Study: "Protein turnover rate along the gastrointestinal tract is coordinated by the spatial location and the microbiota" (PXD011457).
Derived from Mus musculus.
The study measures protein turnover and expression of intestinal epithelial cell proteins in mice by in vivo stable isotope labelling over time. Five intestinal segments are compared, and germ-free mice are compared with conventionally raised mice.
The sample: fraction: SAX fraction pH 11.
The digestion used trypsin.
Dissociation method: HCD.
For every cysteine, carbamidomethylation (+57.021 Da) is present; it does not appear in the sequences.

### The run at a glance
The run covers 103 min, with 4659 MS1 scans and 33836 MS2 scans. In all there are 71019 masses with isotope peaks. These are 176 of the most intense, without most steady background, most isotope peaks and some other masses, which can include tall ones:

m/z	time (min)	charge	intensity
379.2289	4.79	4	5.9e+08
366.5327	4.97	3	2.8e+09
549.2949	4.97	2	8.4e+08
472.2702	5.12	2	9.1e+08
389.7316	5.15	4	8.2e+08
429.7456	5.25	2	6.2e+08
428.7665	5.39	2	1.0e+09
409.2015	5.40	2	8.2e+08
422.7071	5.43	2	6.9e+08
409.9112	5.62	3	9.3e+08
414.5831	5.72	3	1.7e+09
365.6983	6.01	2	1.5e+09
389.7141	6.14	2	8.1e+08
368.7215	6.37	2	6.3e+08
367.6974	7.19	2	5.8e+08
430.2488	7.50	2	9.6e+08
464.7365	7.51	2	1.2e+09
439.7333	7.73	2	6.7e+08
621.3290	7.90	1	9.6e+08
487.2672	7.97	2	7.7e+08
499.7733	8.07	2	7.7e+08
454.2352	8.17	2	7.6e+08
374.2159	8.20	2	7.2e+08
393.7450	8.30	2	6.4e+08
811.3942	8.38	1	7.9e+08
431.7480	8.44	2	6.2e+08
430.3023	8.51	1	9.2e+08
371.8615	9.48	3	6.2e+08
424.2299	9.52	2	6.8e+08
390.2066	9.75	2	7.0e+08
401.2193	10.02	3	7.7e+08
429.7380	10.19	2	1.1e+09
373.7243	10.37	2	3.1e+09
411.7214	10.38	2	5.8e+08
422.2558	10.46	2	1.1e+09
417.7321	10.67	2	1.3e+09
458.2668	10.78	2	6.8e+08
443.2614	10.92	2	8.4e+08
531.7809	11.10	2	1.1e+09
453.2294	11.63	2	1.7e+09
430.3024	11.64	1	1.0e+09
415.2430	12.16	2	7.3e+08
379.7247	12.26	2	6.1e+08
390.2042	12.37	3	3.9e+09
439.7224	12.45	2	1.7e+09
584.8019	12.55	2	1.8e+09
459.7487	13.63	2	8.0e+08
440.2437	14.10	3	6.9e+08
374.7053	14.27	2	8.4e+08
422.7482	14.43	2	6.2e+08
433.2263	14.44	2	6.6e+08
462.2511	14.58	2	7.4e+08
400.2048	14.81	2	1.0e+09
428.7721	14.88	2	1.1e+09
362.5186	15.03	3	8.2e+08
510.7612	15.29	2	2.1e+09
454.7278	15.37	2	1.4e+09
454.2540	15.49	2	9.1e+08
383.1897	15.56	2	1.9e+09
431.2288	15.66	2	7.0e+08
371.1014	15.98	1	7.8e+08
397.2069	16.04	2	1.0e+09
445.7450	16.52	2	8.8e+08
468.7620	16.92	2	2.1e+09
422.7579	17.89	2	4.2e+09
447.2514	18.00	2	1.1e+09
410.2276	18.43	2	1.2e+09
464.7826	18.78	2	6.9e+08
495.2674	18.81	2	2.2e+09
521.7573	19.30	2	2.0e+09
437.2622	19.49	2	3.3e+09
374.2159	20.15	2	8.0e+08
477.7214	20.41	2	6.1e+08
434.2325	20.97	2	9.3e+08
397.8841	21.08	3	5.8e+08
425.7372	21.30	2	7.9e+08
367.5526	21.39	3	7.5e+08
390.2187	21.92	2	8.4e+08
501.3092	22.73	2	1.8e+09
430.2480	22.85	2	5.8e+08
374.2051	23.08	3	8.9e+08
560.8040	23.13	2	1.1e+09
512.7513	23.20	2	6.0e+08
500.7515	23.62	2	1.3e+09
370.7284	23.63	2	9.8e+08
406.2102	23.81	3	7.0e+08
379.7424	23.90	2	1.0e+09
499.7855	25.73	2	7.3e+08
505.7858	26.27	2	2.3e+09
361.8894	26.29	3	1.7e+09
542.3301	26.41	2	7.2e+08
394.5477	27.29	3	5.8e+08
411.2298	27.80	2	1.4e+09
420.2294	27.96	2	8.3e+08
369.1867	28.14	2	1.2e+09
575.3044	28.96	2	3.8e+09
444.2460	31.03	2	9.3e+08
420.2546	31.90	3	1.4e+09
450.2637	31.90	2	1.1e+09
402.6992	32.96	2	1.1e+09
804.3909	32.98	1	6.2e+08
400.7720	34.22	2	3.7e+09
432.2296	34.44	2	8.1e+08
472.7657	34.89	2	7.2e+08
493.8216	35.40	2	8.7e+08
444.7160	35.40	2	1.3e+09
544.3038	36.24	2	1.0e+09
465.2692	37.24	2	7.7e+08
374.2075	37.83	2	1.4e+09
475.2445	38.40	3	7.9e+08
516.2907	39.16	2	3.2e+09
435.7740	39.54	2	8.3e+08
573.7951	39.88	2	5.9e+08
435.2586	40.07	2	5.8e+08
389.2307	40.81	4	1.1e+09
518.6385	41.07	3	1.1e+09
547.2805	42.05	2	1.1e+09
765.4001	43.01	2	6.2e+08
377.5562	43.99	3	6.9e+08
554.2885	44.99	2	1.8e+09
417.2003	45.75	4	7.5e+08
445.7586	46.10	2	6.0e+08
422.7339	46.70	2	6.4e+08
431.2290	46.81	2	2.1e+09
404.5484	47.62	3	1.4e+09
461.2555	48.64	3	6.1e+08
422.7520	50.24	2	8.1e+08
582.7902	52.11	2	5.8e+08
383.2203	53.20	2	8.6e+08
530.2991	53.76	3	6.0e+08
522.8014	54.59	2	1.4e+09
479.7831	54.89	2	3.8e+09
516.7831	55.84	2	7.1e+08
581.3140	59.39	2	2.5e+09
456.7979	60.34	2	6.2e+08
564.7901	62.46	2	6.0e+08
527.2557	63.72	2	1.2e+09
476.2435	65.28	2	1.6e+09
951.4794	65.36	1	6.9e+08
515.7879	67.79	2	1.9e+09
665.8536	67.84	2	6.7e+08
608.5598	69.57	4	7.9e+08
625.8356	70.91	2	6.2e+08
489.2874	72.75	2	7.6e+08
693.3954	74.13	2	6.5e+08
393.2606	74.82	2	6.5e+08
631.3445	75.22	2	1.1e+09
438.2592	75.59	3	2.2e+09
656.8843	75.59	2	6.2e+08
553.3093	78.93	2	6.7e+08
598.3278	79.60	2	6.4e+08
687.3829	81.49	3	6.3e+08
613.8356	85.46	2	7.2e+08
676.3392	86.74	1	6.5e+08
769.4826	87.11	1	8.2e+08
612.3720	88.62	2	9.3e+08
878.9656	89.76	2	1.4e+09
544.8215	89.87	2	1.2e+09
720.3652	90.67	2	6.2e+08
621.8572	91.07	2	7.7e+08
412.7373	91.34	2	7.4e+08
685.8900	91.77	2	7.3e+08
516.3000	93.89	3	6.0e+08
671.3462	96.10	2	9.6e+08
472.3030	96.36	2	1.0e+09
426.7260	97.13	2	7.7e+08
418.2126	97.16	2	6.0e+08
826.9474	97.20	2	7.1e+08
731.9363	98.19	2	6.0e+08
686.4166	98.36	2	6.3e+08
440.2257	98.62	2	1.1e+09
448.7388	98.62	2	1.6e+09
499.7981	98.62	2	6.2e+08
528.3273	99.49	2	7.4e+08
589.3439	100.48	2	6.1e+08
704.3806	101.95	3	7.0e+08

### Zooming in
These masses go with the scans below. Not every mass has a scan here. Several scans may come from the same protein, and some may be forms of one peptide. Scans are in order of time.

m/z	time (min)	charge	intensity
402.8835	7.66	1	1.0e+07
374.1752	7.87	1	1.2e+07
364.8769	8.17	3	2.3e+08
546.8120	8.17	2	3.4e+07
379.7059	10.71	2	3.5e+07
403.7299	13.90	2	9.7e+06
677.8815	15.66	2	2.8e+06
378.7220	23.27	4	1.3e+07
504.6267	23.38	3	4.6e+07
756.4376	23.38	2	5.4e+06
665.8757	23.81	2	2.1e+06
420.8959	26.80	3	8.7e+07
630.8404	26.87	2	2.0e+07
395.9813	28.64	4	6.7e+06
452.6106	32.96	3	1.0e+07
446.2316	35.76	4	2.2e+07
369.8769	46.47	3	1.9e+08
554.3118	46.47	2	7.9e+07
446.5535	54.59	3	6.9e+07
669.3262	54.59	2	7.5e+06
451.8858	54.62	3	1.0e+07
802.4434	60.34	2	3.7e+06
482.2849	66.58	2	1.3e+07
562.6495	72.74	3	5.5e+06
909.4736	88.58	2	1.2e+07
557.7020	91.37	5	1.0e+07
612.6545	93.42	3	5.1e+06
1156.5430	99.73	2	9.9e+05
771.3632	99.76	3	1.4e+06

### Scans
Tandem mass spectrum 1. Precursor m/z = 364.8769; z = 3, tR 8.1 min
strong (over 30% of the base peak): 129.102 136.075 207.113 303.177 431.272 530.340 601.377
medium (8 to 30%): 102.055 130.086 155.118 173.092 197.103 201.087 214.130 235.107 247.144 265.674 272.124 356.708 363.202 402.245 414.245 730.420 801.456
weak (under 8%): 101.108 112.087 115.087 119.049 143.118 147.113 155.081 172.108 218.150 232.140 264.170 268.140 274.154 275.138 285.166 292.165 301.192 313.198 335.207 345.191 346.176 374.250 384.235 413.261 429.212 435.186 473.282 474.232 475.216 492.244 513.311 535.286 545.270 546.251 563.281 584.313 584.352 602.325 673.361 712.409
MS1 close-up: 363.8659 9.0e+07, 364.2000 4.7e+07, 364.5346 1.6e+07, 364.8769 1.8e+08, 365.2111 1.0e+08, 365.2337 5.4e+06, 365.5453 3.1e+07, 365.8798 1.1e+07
Call: KYAEAVGRAK
Assignment confidence: 99%
Source protein: Phosphoglycerate kinase 1 (Pgk1, P09411)
Matched peaks: 431.27 -> y4, 136.08 -> Imm-Y, 129.10 -> y1-H2O, 530.34 -> y5, 207.11 -> int. YA-CO, 601.38 -> y6, 235.11 -> int. YA, 414.25 -> y4-NH3, 201.09 -> int. AE, 730.42 -> y7, 102.06 -> Imm-E, 173.09 -> int. AE-CO, 801.46 -> y8, 272.12 -> int. AEA, 214.13 -> int. GR, 130.09 -> y1-NH3, 363.20 -> b3, 265.67 -> y5++, 356.71 -> y7-H2O++, 346.18 -> b3-NH3, 413.26 -> y4-H2O, 475.22 -> b4-NH3, 563.28 -> b5, 492.24 -> b4, 275.14 -> b2-NH3, 147.11 -> y1, 712.41 -> y7-H2O, 218.15 -> y2, 513.31 -> y5-NH3, 535.29 -> a5, 435.19 -> int. YAEA, 474.23 -> b4-H2O, 274.15 -> b2-H2O, 335.21 -> a3, 545.27 -> b5-H2O, 285.17 -> int. GRA, 101.11 -> a1, 292.17 -> b2, 345.19 -> b3-H2O, 313.20 -> int. VGR, 546.25 -> b5-NH3, 384.24 -> int. AVGR, 374.25 -> y3, 264.17 -> a2, 112.09 -> Imm-R-NH3, 584.35 -> y6-NH3, 301.19 -> y6++

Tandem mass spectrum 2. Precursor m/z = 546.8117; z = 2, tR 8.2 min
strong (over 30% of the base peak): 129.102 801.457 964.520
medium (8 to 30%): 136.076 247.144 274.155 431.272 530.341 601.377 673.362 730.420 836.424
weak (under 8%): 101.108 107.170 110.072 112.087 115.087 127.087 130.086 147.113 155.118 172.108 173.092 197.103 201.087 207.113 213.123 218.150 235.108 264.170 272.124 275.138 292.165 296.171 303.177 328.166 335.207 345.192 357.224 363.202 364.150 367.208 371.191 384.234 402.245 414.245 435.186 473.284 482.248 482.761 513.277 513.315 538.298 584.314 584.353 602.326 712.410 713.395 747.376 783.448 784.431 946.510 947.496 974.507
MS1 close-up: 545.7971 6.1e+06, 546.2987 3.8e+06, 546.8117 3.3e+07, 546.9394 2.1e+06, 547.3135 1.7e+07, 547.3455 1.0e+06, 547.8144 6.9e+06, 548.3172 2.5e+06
Same neutral mass as scan 1, at another charge and at about the same time. Shared peaks include that scan's b3, y1, y2, y4, y5, y6, y7 and y8.
Call: KYAEAVGRAK
Assignment confidence: 99%
Source protein: Phosphoglycerate kinase 1 (Pgk1, P09411)
Matched peaks: 129.10 -> y1-H2O, 801.46 -> y8, 964.52 -> y9, 601.38 -> y6, 730.42 -> y7, 136.08 -> Imm-Y, 431.27 -> y4, 530.34 -> y5, 274.16 -> b2-H2O, 101.11 -> a1, 235.11 -> int. YA, 784.43 -> y8-NH3, 272.12 -> int. AEA, 292.17 -> b2, 414.25 -> y4-NH3, 201.09 -> int. AE, 207.11 -> int. YA-CO, 275.14 -> b2-NH3, 947.50 -> y9-NH3, 584.35 -> y6-NH3, 264.17 -> a2, 345.19 -> b3-H2O, 435.19 -> int. YAEA, 712.41 -> y7-H2O, 513.32 -> y5-NH3, 218.15 -> y2, 363.20 -> b3, 482.76 -> y9++, 364.15 -> int. YAE, 713.40 -> y7-NH3, 147.11 -> y1, 538.30 -> parent-NH3++, 130.09 -> y1-NH3, 335.21 -> a3, 112.09 -> Imm-R-NH3, 357.22 -> y3-NH3, 384.23 -> int. AVGR, 173.09 -> int. AE-CO, 946.51 -> b9, 783.45 -> y8-H2O, 371.19 -> int. AEAV

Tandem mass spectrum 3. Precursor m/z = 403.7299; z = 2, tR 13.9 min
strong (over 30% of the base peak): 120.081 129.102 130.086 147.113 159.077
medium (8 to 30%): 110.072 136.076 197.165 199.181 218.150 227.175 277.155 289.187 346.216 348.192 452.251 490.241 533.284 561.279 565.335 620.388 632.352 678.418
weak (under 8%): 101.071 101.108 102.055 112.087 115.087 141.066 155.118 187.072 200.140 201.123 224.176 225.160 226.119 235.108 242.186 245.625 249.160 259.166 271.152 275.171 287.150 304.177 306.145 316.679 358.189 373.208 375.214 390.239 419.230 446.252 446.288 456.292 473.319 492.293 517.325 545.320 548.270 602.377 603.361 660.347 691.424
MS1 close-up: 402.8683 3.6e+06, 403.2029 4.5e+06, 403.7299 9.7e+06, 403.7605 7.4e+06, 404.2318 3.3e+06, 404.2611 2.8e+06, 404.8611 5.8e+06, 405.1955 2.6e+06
Call: DAFRAVK
Assignment confidence: 99%
Source protein: Target of Myb1 membrane trafficking protein (Tom1, O88746)
Matched peaks: 129.10 -> y1-H2O, 130.09 -> y1-NH3, 147.11 -> y1, 159.08 -> a2, 120.08 -> Imm-F, 561.28 -> b5, 620.39 -> y5, 490.24 -> b4, 632.35 -> a6, 533.28 -> a5, 346.22 -> y6++, 187.07 -> b2, 660.35 -> b6, 375.21 -> int. AFR, 603.36 -> y5-NH3, 473.32 -> y4, 306.15 -> a3, 101.11 -> Imm-K, 446.25 -> int. AFRA, 112.09 -> Imm-R-NH3, 245.63 -> b4++, 691.42 -> y6, 456.29 -> y4-NH3
Probably co-isolated: KLIYAAK, charge 2, m/z 403.76; its peaks: 218.15 -> y2, 242.19 -> b2, 289.19 -> y3, 452.25 -> y4, 565.34 -> y5, 678.42 -> y6

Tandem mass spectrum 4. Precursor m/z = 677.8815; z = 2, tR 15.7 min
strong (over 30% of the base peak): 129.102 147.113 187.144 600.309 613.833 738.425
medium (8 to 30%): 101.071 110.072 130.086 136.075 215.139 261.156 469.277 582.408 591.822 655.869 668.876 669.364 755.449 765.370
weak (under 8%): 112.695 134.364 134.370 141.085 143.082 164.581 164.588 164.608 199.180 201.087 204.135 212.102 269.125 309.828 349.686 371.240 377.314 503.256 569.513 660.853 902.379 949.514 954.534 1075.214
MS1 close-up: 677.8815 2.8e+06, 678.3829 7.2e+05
Call: TIRIRDPNQGGK
Assignment confidence: 99%
Source protein: Eukaryotic translation initiation factor 4 gamma 1 (Eif4g1, Q6NZJ6) (or a close relative)
Matched peaks: 600.31 -> y6, 187.14 -> a2, 738.43 -> b6-NH3, 129.10 -> y1-H2O, 147.11 -> y1, 755.45 -> b6, 669.36 -> parent-NH3++, 130.09 -> y1-NH3, 261.16 -> y3, 668.88 -> parent-H2O++, 101.07 -> Imm-Q, 215.14 -> b2, 204.14 -> y2, 503.26 -> y5, 371.24 -> b3, 949.51 -> b8-NH3, 212.10 -> int. PN

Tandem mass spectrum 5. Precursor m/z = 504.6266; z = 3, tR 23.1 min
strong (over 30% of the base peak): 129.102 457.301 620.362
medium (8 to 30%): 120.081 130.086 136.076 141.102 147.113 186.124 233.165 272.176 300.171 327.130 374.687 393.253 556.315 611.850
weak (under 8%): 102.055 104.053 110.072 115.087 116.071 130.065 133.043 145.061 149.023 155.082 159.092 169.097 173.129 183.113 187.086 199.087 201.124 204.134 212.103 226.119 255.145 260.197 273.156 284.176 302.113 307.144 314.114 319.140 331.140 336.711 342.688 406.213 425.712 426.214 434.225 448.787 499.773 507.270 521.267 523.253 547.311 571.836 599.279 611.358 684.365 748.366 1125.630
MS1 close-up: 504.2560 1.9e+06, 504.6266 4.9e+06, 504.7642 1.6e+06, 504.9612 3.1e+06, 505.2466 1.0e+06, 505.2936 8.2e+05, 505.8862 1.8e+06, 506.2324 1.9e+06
Call: SGKPGGDVRERIIK
Assignment confidence: 90%
Source protein: Succinyl-CoA:3-ketoacid coenzyme A transferase 1, mitochondrial (Oxct1, Q9D0K2)
Matched peaks: 129.10 -> y1-H2O, 620.36 -> y11++, 457.30 -> y7++, 147.11 -> y1, 327.13 -> int. PGGD, 611.85 -> y11-NH3++, 130.09 -> y1-NH3, 448.79 -> y7-NH3++, 611.36 -> y11-H2O++, 571.84 -> y10++, 102.06 -> Imm-E, 599.28 -> b7, 273.16 -> b3, 260.20 -> y2, 255.15 -> b3-H2O, 1125.63 -> y10-NH3, 212.10 -> int. PGG, 145.06 -> b2

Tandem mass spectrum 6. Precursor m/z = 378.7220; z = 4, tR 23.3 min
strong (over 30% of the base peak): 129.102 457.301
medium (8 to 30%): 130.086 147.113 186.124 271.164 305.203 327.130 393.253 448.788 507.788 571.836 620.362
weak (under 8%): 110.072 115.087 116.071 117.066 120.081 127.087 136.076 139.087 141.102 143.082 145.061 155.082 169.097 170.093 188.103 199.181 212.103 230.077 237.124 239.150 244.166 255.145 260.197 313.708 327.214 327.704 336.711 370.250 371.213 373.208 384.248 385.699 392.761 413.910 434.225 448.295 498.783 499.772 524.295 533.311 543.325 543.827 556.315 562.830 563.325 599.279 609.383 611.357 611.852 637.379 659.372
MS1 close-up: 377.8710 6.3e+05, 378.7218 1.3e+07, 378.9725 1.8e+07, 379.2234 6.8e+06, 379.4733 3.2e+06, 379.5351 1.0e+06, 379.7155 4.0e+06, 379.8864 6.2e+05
The same neutral mass as scan 5, in a different charge state and at about the same time. The peaks in common include that scan's b2, b7, y1, y2, y7++, y10++ and y11++.
Call: SGKPGGDVRERIIK
Assignment confidence: 99%
Source protein: Succinyl-CoA:3-ketoacid coenzyme A transferase 1, mitochondrial (Oxct1, Q9D0K2)
Matched peaks: 129.10 -> y1-H2O, 457.30 -> y7++, 305.20 -> y7+++, 571.84 -> y10++, 327.13 -> int. PGGD, 130.09 -> y1-NH3, 147.11 -> y1, 620.36 -> y11++, 448.79 -> y7-NH3++, 413.91 -> y11+++, 563.33 -> y10-NH3++, 117.07 -> a2, 212.10 -> int. PGG, 611.85 -> y11-NH3++, 448.30 -> y7-H2O++, 260.20 -> y2, 255.15 -> b3-H2O, 145.06 -> b2, 562.83 -> y10-H2O++, 599.28 -> b7, 543.83 -> y9++ 13C, 230.08 -> int. GGD, 611.36 -> y11-H2O++, 543.33 -> y9++

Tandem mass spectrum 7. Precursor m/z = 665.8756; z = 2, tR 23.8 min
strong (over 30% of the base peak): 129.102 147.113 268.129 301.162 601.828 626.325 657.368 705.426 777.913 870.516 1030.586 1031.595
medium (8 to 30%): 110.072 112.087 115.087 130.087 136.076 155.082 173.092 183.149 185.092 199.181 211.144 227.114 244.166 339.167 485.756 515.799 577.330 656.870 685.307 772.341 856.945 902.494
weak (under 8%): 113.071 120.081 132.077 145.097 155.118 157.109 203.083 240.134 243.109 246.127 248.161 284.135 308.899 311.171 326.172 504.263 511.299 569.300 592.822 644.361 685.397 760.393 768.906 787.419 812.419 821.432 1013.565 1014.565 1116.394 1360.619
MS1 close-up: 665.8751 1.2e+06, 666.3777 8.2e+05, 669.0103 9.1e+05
Call: GSRPIDTSRLTK
Assignment confidence: 99%
Source protein: Eukaryotic translation initiation factor 4 gamma 1 (Eif4g1, Q6NZJ6)
Matched peaks: 301.16 -> b3, 705.43 -> y6, 129.10 -> y1-H2O, 626.33 -> b6, 147.11 -> y1, 657.37 -> parent-NH3++, 1031.60 -> y9 13C, 1030.59 -> y9, 112.09 -> Imm-R-NH3, 130.09 -> y1-NH3, 485.76 -> b9++, 656.87 -> parent-H2O++, 515.80 -> y9++, 326.17 -> int. PID, 284.14 -> b3-NH3, 1014.57 -> y9-NH3 13C, 1013.57 -> y9-NH3, 592.82 -> b11++, 248.16 -> y2, 511.30 -> b5

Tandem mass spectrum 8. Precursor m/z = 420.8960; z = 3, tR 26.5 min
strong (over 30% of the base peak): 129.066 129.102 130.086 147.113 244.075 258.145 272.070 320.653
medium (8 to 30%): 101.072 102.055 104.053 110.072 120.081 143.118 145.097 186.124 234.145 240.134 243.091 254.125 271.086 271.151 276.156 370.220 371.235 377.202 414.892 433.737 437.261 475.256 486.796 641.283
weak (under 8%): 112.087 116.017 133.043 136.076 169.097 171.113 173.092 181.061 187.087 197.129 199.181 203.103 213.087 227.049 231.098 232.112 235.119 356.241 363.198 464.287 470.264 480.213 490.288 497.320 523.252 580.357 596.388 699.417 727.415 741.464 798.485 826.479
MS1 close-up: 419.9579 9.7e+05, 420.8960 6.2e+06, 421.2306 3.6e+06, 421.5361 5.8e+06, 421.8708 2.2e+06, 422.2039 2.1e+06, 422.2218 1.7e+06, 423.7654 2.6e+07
Call: QCVNRIITEK
Assignment confidence: 99%
Source protein: Succinyl-CoA:3-ketoacid coenzyme A transferase 1, mitochondrial (Oxct1, Q9D0K2)
Matched peaks: 129.10 -> y1-H2O, 130.09 -> y1-NH3, 147.11 -> y1, 272.07 -> b2-NH3, 320.65 -> b5-H2O++, 258.15 -> y2-H2O, 102.06 -> Imm-E, 377.20 -> y3, 437.26 -> y7++, 486.80 -> y8++, 641.28 -> b5-NH3, 101.07 -> a1, 433.74 -> b7-H2O++, 371.24 -> y6-H2O++, 271.15 -> int. NR, 370.22 -> int. VNR, 276.16 -> y2, 414.89 -> parent-H2O+++, 271.09 -> b2-H2O, 203.10 -> int. TE-CO, 490.29 -> y4, 231.10 -> int. TE, 497.32 -> int. NRII, 133.04 -> Imm-C(cam), 112.09 -> Imm-R-NH3, 213.09 -> int. TE-H2O, 741.46 -> y6-H2O

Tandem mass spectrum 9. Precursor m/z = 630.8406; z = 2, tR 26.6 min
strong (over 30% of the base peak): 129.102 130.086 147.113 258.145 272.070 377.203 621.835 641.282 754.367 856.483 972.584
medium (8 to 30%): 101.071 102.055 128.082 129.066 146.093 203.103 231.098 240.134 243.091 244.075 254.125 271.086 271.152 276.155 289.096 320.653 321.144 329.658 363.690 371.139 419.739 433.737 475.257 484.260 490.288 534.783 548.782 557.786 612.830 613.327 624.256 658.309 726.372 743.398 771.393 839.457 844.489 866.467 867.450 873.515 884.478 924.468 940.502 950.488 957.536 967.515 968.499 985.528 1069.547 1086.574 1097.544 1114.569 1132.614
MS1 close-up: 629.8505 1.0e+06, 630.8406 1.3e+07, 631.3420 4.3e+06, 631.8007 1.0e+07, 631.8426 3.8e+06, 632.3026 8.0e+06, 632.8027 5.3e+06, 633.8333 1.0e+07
Same neutral mass as scan 8, in a different charge state and at about the same time. The peaks in common include scan 8's y1, y2, y3 and y4.
Call: QCVNRIITEK
Assignment confidence: 99%
Source protein: Succinyl-CoA:3-ketoacid coenzyme A transferase 1, mitochondrial (Oxct1, Q9D0K2)
Matched peaks: 147.11 -> y1, 129.10 -> y1-H2O, 130.09 -> y1-NH3, 258.15 -> y2-H2O, 621.84 -> parent-H2O++, 377.20 -> y3, 972.58 -> y8, 641.28 -> b5-NH3, 856.48 -> y7-NH3, 754.37 -> b6-NH3, 272.07 -> b2-NH3, 884.48 -> b7, 658.31 -> b5, 771.39 -> b6, 101.07 -> a1, 276.16 -> y2, 873.52 -> y7, 1086.57 -> a9, 1132.61 -> y9, 1114.57 -> b9, 867.45 -> b7-NH3, 320.65 -> b5-H2O++, 1097.54 -> b9-NH3, 289.10 -> b2, 321.14 -> b5-NH3++, 557.79 -> b9++, 102.06 -> Imm-E, 743.40 -> a6, 957.54 -> a8, 967.52 -> b8-H2O, 968.50 -> b8-NH3, 203.10 -> int. TE-CO, 433.74 -> b7-H2O++, 985.53 -> b8, 484.26 -> b8-H2O++, 548.78 -> b9-H2O++, 271.09 -> b2-H2O, 490.29 -> y4, 371.14 -> b3-NH3, 231.10 -> int. TE, 271.15 -> int. NR, 329.66 -> b5++, 866.47 -> b7-H2O

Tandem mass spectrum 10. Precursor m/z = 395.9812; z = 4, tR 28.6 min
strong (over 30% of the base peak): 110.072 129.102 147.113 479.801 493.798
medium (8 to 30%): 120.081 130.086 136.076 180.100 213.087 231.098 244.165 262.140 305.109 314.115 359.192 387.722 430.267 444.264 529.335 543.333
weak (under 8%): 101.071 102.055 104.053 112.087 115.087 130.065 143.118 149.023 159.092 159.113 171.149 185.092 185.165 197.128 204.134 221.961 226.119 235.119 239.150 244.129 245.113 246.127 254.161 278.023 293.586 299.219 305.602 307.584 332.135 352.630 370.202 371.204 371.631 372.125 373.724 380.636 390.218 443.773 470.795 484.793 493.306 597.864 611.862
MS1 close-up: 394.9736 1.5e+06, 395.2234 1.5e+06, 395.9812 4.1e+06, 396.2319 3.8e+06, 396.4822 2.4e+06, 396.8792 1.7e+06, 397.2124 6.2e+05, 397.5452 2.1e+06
Call: QYRRAVLVVHPDK
Assignment confidence: 99%
Source protein: Cyclin-G-associated kinase (Gak, Q99KY4)
Matched peaks: 110.07 -> Imm-H, 129.10 -> y1-H2O, 147.11 -> y1, 493.80 -> b8++, 130.09 -> y1-NH3, 359.19 -> y3, 262.14 -> y2, 444.26 -> b7++, 136.08 -> Imm-Y, 543.33 -> b9++, 213.09 -> int. PD, 180.10 -> y3++, 387.72 -> b6++, 611.86 -> b10++, 235.12 -> int. HP, 185.09 -> int. PD-CO, 101.07 -> a1, 112.09 -> Imm-R-NH3, 484.79 -> b8-H2O++, 244.13 -> y2-H2O, 245.11 -> y2-NH3

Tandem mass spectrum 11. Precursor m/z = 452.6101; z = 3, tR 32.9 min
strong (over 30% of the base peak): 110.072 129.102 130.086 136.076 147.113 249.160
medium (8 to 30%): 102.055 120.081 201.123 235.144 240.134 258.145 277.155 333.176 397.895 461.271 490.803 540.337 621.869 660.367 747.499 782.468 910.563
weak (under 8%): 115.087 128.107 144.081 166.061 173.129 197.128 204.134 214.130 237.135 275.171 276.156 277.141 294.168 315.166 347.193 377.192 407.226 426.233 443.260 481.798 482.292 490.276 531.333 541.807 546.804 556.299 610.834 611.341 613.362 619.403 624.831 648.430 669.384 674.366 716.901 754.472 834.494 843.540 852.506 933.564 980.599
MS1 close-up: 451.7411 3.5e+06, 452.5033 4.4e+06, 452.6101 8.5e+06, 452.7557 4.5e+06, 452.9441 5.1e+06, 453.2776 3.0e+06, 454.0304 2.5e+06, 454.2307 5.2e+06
Call: IYVHRLIKGEK
Assignment confidence: 99%
Source protein: Succinyl-CoA:3-ketoacid coenzyme A transferase 1, mitochondrial (Oxct1, Q9D0K2)
Matched peaks: 129.10 -> y1-H2O, 136.08 -> Imm-Y, 147.11 -> y1, 130.09 -> y1-NH3, 110.07 -> Imm-H, 249.16 -> a2, 333.18 -> y3, 540.34 -> y9++, 621.87 -> y10++, 258.15 -> y2-H2O, 490.80 -> y8++, 102.06 -> Imm-E, 277.16 -> b2, 461.27 -> y4, 782.47 -> b6, 276.16 -> y2, 482.29 -> y8-NH3++, 754.47 -> a6, 315.17 -> y3-H2O, 237.14 -> int. VH, 531.33 -> y9-H2O++, 294.17 -> int. HR, 980.60 -> y8, 669.38 -> b5, 613.36 -> y10-NH3++, 481.80 -> y8-H2O++, 556.30 -> int. YVHR, 843.54 -> y7, 443.26 -> y4-H2O

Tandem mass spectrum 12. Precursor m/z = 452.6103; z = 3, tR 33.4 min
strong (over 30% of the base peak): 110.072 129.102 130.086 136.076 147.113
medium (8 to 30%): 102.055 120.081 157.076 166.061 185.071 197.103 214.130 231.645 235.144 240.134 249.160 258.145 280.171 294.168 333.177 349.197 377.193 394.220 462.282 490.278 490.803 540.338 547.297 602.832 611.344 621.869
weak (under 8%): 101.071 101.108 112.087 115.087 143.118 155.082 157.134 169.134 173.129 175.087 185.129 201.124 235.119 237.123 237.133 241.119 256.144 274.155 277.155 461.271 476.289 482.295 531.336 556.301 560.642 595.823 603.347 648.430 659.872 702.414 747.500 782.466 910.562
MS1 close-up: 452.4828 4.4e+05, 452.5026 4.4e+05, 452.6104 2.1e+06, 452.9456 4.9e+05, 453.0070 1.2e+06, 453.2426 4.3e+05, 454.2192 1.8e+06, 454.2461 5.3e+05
Same precursor as scan 11. Shared peaks include scan 11's b2, b6, y1, y3, y4, y8++, y9++ and y10++.
Call: IYVHRLIKGEK
Assignment confidence: 99%
Source protein: Succinyl-CoA:3-ketoacid coenzyme A transferase 1, mitochondrial (Oxct1, Q9D0K2)
Matched peaks: 129.10 -> y1-H2O, 136.08 -> Imm-Y, 110.07 -> Imm-H, 130.09 -> y1-NH3, 147.11 -> y1, 249.16 -> a2, 333.18 -> y3, 540.34 -> y9++, 621.87 -> y10++, 294.17 -> int. HR, 102.06 -> Imm-E, 490.80 -> y8++, 258.15 -> y2-H2O, 277.16 -> b2, 461.27 -> y4, 237.13 -> int. VH, 782.47 -> b6, 112.09 -> Imm-R-NH3, 556.30 -> int. YVHR, 482.30 -> y8-NH3++, 531.34 -> y9-H2O++, 101.11 -> Imm-K

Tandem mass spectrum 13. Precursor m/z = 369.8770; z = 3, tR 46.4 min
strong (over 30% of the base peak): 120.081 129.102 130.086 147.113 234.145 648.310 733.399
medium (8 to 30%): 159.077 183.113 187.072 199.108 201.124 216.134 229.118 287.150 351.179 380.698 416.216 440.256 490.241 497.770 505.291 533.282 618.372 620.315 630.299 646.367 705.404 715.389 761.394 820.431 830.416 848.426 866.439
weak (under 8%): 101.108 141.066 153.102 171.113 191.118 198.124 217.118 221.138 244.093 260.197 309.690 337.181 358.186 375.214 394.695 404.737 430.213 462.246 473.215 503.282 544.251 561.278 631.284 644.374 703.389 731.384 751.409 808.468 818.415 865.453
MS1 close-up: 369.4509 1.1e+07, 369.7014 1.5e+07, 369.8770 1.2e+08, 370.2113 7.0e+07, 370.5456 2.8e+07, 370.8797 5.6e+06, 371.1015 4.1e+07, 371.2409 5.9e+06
Call: IDAFRASLSK
Assignment confidence: 99%
Source protein: Phosphoglycerate kinase 1 (Pgk1, P09411)
Matched peaks: 129.10 -> y1-H2O, 130.09 -> y1-NH3, 147.11 -> y1, 733.40 -> a7, 234.15 -> y2, 120.08 -> Imm-F, 761.39 -> b7, 216.13 -> y2-H2O, 497.77 -> y9++, 201.12 -> a2, 440.26 -> y8++, 490.24 -> int. DAFR, 229.12 -> b2, 375.21 -> int. AFR, 808.47 -> y7, 462.25 -> int. FRAS, 101.11 -> Imm-K, 217.12 -> y2-NH3, 404.74 -> y7++, 644.37 -> y6-NH3

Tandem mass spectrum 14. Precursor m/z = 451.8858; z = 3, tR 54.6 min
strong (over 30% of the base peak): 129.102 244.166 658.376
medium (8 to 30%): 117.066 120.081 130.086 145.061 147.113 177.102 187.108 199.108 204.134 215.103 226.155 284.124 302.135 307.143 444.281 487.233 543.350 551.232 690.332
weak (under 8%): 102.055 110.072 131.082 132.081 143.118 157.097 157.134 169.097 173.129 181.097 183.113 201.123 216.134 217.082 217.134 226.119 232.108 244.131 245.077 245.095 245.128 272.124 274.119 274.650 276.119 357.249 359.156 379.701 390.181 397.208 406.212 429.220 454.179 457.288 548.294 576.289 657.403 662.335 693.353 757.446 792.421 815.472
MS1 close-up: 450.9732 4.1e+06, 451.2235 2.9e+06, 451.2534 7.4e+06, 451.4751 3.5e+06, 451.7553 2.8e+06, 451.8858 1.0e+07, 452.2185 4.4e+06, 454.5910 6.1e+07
Call: SARNFNLPM(ox)CK
Assignment confidence: 99%
Source protein: Succinyl-CoA:3-ketoacid coenzyme A transferase 1, mitochondrial (Oxct1, Q9D0K2)
Matched peaks: 129.10 -> y1-H2O, 120.08 -> Imm-F, 147.11 -> y1, 690.33 -> b6, 551.23 -> y4, 487.23 -> y4-CH4SO, 307.14 -> y2, 130.09 -> y1-NH3, 429.22 -> b4, 454.18 -> y3, 390.18 -> y3-CH4SO, 548.29 -> a5, 576.29 -> b5, 131.08 -> a2, 662.34 -> a6, 276.12 -> y4++
Probably co-isolated: SGVDVSLPK, charge 2, m/z 451.25; its peaks: 145.06 -> b2, 244.13 -> b3, 244.17 -> y2, 357.25 -> y3, 359.16 -> b4, 444.28 -> y4, 543.35 -> y5, 658.38 -> y6, 757.45 -> y7

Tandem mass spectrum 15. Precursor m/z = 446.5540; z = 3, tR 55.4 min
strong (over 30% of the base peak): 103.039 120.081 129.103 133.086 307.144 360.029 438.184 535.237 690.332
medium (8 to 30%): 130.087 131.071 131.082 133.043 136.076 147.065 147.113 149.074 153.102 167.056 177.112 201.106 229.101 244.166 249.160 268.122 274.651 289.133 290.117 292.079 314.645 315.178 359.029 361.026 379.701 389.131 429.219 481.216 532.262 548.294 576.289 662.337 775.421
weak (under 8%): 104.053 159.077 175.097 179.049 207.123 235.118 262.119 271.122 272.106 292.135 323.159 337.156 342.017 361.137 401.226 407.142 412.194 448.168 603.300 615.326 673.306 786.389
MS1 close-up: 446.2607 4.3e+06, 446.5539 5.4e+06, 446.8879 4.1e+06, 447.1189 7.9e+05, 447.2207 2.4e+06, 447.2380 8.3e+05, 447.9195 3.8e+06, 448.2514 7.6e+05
Relative to scan 14, the neutral mass is about 16.00 Da lighter. Recurring here: that scan's b4, b5, b6, y1 and y2. Moved by the same mass, divided by the ion's charge: that scan's y3 to 438.18, y4 to 535.24, y4++ to 268.12.
Call: SARNFNLPMCK
Assignment confidence: 99%
Source protein: Succinyl-CoA:3-ketoacid coenzyme A transferase 1, mitochondrial (Oxct1, Q9D0K2)
Matched peaks: 307.14 -> y2, 690.33 -> b6, 535.24 -> y4, 120.08 -> Imm-F, 438.18 -> y3, 129.10 -> y1-H2O, 268.12 -> y4++, 389.13 -> int. PMC, 147.11 -> y1, 229.10 -> int. PM, 576.29 -> b5, 201.11 -> int. PM-CO, 429.22 -> b4, 662.34 -> a6, 548.29 -> a5, 130.09 -> y1-NH3, 289.13 -> y2-H2O, 292.08 -> int. MC, 131.08 -> a2, 315.18 -> b3, 290.12 -> y2-NH3, 133.04 -> Imm-C(cam), 532.26 -> int. RNFN, 412.19 -> b4-NH3, 159.08 -> b2, 104.05 -> Imm-M, 673.31 -> b6-NH3, 786.39 -> b7-NH3, 337.16 -> b6-NH3++, 262.12 -> int. NF, 401.23 -> a4

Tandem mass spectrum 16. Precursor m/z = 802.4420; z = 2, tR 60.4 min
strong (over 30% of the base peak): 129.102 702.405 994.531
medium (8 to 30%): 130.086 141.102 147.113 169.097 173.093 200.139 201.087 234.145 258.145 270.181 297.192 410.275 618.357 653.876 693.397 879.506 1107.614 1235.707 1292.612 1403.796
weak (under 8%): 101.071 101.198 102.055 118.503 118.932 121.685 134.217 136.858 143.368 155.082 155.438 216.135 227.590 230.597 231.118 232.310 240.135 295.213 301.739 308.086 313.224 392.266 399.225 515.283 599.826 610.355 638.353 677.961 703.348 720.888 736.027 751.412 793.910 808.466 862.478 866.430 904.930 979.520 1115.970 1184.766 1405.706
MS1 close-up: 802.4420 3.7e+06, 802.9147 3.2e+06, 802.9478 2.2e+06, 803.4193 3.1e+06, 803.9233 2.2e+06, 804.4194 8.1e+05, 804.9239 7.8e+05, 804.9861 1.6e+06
Relative to scan 13, this peptide measures about 496.26 Da heavier. The peaks in common include scan 13's y1, y2 and y7.
Call: AEPAKIDAFRASLSK
Assignment confidence: 99%
Source protein: Phosphoglycerate kinase 1 (Pgk1, P09411)
Matched peaks: 129.10 -> y1-H2O, 702.41 -> y13++, 994.53 -> y9, 297.19 -> int. PAK, 1107.61 -> y10, 879.51 -> y8, 200.14 -> int. AK, 173.09 -> a2, 169.10 -> int. PA, 1235.71 -> y11, 147.11 -> y1, 410.28 -> int. PAKI, 130.09 -> y1-NH3, 141.10 -> int. PA-CO, 201.09 -> b2, 234.15 -> y2, 618.36 -> y11++, 1403.80 -> y13, 653.88 -> y12++, 693.40 -> y13-H2O++, 102.06 -> Imm-E, 313.22 -> int. AKI, 808.47 -> y7, 862.48 -> y8-NH3, 610.36 -> b6, 216.14 -> y2-H2O

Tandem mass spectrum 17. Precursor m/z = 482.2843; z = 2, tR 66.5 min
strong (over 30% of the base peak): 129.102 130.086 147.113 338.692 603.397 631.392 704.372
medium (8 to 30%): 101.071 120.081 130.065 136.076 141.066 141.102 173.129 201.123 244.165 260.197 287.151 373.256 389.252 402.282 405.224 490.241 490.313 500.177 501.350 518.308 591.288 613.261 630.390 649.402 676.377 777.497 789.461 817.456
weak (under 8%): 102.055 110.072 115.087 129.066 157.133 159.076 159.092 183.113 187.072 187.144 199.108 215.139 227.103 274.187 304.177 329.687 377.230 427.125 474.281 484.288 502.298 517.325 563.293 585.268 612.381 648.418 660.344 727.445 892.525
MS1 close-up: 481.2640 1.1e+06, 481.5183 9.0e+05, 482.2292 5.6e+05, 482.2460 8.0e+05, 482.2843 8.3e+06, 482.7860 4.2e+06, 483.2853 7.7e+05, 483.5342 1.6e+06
Call: ADFRTLLK
Assignment confidence: 99%
Source protein: Transcription elongation regulator 1 (Tcerg1, Q8CGF7)
Matched peaks: 129.10 -> y1-H2O, 130.09 -> y1-NH3, 147.11 -> y1, 704.37 -> b6, 389.25 -> y6++, 676.38 -> a6, 518.31 -> int. FRTL, 120.08 -> Imm-F, 789.46 -> a7, 591.29 -> b5, 260.20 -> y2, 817.46 -> b7, 490.24 -> b4, 405.22 -> int. FRT, 777.50 -> y6, 159.08 -> a2, 892.53 -> y7, 187.07 -> b2, 563.29 -> a5

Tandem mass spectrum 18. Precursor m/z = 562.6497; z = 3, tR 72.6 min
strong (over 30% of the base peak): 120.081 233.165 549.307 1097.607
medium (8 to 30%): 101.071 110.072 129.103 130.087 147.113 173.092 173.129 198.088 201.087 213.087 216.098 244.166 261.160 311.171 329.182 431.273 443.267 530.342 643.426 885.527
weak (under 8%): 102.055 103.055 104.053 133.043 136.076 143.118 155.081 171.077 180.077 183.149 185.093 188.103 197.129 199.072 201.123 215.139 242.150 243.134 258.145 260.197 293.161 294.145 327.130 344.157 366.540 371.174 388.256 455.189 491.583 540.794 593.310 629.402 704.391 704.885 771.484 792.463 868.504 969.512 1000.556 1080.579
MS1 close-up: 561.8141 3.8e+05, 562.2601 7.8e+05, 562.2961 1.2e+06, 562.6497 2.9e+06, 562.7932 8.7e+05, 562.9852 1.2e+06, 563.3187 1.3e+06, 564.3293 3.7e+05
Call: FIQSIPDNQLVRQK
Assignment confidence: 99%
Source protein: Dedicator of cytokinesis protein 5 (Dock5, B2RY04)
Matched peaks: 120.08 -> Imm-F, 233.17 -> a2, 549.31 -> y9++, 1097.61 -> y9, 129.10 -> y1-H2O, 311.17 -> int. IQS-H2O, 147.11 -> y1, 198.09 -> int. QS-H2O, 885.53 -> y7, 173.13 -> int. SI-CO, 101.07 -> Imm-Q, 130.09 -> y1-NH3, 216.10 -> int. QS, 530.34 -> y4, 643.43 -> y5, 213.09 -> int. PD, 431.27 -> y3, 261.16 -> b2, 443.27 -> y7++, 329.18 -> int. IQS, 540.79 -> y9-NH3++, 1000.56 -> y8, 242.15 -> int. IQ, 327.13 -> int. PDN, 185.09 -> int. PD-CO, 455.19 -> int. PDNQ, 1080.58 -> y9-NH3, 704.89 -> y12-NH3++, 771.48 -> y6, 704.39 -> y12-H2O++, 868.50 -> y7-NH3, 188.10 -> int. QS-CO, 258.15 -> y2-NH3, 201.12 -> int. SI

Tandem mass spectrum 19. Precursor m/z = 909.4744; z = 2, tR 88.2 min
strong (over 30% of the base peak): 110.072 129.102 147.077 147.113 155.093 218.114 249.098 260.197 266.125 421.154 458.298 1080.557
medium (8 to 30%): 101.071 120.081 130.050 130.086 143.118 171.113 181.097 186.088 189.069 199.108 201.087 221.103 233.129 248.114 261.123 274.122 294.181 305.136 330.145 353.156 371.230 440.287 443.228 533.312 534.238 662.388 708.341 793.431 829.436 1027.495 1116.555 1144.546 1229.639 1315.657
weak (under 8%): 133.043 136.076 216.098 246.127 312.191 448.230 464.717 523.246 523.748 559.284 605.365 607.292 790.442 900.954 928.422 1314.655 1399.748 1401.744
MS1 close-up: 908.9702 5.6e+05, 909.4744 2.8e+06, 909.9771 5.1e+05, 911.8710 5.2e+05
Call: unassigned

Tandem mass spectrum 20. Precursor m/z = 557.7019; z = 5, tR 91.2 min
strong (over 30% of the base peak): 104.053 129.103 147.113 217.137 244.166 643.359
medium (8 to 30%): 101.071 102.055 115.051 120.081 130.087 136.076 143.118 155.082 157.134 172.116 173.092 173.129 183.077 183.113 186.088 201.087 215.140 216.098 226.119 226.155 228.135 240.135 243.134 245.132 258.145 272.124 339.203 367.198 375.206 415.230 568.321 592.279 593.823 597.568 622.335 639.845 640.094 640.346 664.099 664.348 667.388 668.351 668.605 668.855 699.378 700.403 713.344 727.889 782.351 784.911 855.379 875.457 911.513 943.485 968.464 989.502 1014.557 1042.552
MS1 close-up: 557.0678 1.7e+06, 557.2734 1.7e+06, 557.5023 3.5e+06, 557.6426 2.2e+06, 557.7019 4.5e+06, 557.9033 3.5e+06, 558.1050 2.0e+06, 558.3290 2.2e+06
Call: no peptide assigned

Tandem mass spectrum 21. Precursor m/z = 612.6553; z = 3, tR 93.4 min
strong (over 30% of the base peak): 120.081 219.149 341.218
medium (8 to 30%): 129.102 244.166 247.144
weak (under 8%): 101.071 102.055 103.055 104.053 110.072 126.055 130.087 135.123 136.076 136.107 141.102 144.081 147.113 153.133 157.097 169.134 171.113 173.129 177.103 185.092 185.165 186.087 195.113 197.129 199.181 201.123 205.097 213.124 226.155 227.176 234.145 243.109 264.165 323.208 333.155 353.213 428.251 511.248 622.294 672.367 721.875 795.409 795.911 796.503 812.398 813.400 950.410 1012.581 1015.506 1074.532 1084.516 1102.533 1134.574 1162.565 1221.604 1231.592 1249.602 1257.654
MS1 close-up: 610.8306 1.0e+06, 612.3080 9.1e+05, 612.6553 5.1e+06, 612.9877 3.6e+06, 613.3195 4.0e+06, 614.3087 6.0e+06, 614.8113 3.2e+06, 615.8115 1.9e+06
Call: FVFGQNMSERVLSPPK
Assignment confidence: 99%
Source protein: Ran-binding protein 3 (Ranbp3, Q9CT10)
Matched peaks: 120.08 -> Imm-F, 219.15 -> a2, 341.22 -> y3, 244.17 -> y2, 129.10 -> y1-H2O, 247.14 -> b2, 147.11 -> y1, 428.25 -> y4, 795.91 -> y14++ 13C, 226.16 -> y2-H2O, 721.88 -> y13++, 101.07 -> Imm-Q, 795.41 -> y14++, 130.09 -> y1-NH3, 323.21 -> y3-H2O, 185.09 -> int. SP, 186.09 -> int. GQ, 1012.58 -> y9, 157.10 -> int. SP-CO, 104.05 -> Imm-M, 333.16 -> int. FGQ, 195.11 -> int. PP, 205.10 -> int. FG, 171.11 -> y3++, 177.10 -> int. FG-CO, 201.12 -> int. LS, 243.11 -> int. QN, 1257.65 -> y11, 102.06 -> Imm-E, 796.50 -> y7, 173.13 -> int. LS-CO

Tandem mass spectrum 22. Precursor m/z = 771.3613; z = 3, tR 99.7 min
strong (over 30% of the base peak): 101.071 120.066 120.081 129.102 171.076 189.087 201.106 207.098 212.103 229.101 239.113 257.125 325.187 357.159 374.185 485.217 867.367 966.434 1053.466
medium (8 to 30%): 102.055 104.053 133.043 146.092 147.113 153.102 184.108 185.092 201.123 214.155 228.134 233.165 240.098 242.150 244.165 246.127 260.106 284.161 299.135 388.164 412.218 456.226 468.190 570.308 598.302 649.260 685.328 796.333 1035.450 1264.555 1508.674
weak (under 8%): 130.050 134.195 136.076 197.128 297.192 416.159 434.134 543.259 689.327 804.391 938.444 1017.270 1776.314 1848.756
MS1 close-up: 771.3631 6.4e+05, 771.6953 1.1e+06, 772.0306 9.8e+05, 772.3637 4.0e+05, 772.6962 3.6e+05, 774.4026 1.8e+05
Call: KSTGCDFAVSPNLMPMQQIST
Assignment confidence: 99%
Source protein: Succinyl-CoA:3-ketoacid coenzyme A transferase 1, mitochondrial (Oxct1, Q9D0K2)
Matched peaks: 485.22 -> int. PMQQ, 357.16 -> int. PMQ, 189.09 -> y2-H2O, 325.19 -> int. PNL, 207.10 -> y2, 867.37 -> b8, 120.08 -> Imm-F, 966.43 -> b9, 101.07 -> Imm-Q, 120.07 -> y1, 1053.47 -> b10, 412.22 -> int. SPNL, 598.30 -> int. PMQQI, 456.23 -> int. PNLM, 299.14 -> int. SPN, 649.26 -> b6, 104.05 -> Imm-M, 796.33 -> b7, 388.16 -> int. MQQ, 1508.67 -> b14, 284.16 -> int. VSP, 1264.56 -> b12, 102.06 -> y1-H2O, 1035.45 -> b10-H2O, 133.04 -> Imm-C(cam), 689.33 -> b13++, 804.39 -> y7, 434.13 -> int. TGCD, 938.44 -> a9

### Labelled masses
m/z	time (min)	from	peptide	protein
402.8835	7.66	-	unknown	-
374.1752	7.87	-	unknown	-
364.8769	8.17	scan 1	KYAEAVGRAK	Pgk1
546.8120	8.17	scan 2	KYAEAVGRAK	Pgk1
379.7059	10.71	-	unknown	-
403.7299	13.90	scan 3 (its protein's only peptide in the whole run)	DAFRAVK	Tom1 (rests on one peptide)
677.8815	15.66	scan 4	TIRIRDPNQGGK	Eif4g1 (or a close relative)
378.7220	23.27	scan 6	SGKPGGDVRERIIK	Oxct1
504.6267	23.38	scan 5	SGKPGGDVRERIIK	Oxct1
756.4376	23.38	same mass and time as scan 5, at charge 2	SGKPGGDVRERIIK	Oxct1
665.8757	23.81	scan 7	GSRPIDTSRLTK	Eif4g1
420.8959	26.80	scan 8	QCVNRIITEK	Oxct1
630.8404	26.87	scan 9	QCVNRIITEK	Oxct1
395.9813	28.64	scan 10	QYRRAVLVVHPDK	Gak
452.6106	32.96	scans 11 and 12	IYVHRLIKGEK	Oxct1
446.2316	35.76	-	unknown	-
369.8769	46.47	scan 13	IDAFRASLSK	Pgk1
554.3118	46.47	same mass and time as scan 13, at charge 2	IDAFRASLSK	Pgk1
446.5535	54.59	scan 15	SARNFNLPMCK	Oxct1
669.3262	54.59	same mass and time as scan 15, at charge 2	SARNFNLPMCK	Oxct1
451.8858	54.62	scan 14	SARNFNLPM(ox)CK	Oxct1
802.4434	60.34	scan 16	AEPAKIDAFRASLSK	Pgk1
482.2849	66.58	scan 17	ADFRTLLK	Tcerg1
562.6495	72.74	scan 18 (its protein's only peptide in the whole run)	FIQSIPDNQLVRQK	Dock5 (rests on one peptide)
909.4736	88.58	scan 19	unknown	-
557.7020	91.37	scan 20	unknown	-
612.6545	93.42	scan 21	FVFGQNMSERVLSPPK	Ranbp3
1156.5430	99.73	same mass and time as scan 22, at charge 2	KSTGCDFAVSPNLMPMQQIST	Oxct1
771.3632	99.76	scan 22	KSTGCDFAVSPNLMPMQQIST	Oxct1

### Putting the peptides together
- Scans 1, 2, 13 and 16: 3 peptides of Phosphoglycerate kinase 1 (Pgk1, P09411). These scans cover residues 142-156 and 323-332 of its 417 residues.
- Scans 4 and 7: 2 peptides of Eukaryotic translation initiation factor 4 gamma 1 (Eif4g1, Q6NZJ6). These scans cover residues 186-197 and 1064-1075 of its 1600 residues. 1 of the peptides could also come from a close relative.
- Scans 5, 6, 8, 9, 11, 12, 14, 15 and 22: 5 peptides of Succinyl-CoA:3-ketoacid coenzyme A transferase 1, mitochondrial (Oxct1, Q9D0K2). These scans cover residues 226-236, 264-274, 294-307, 464-473 and 500-520 of its 520 residues.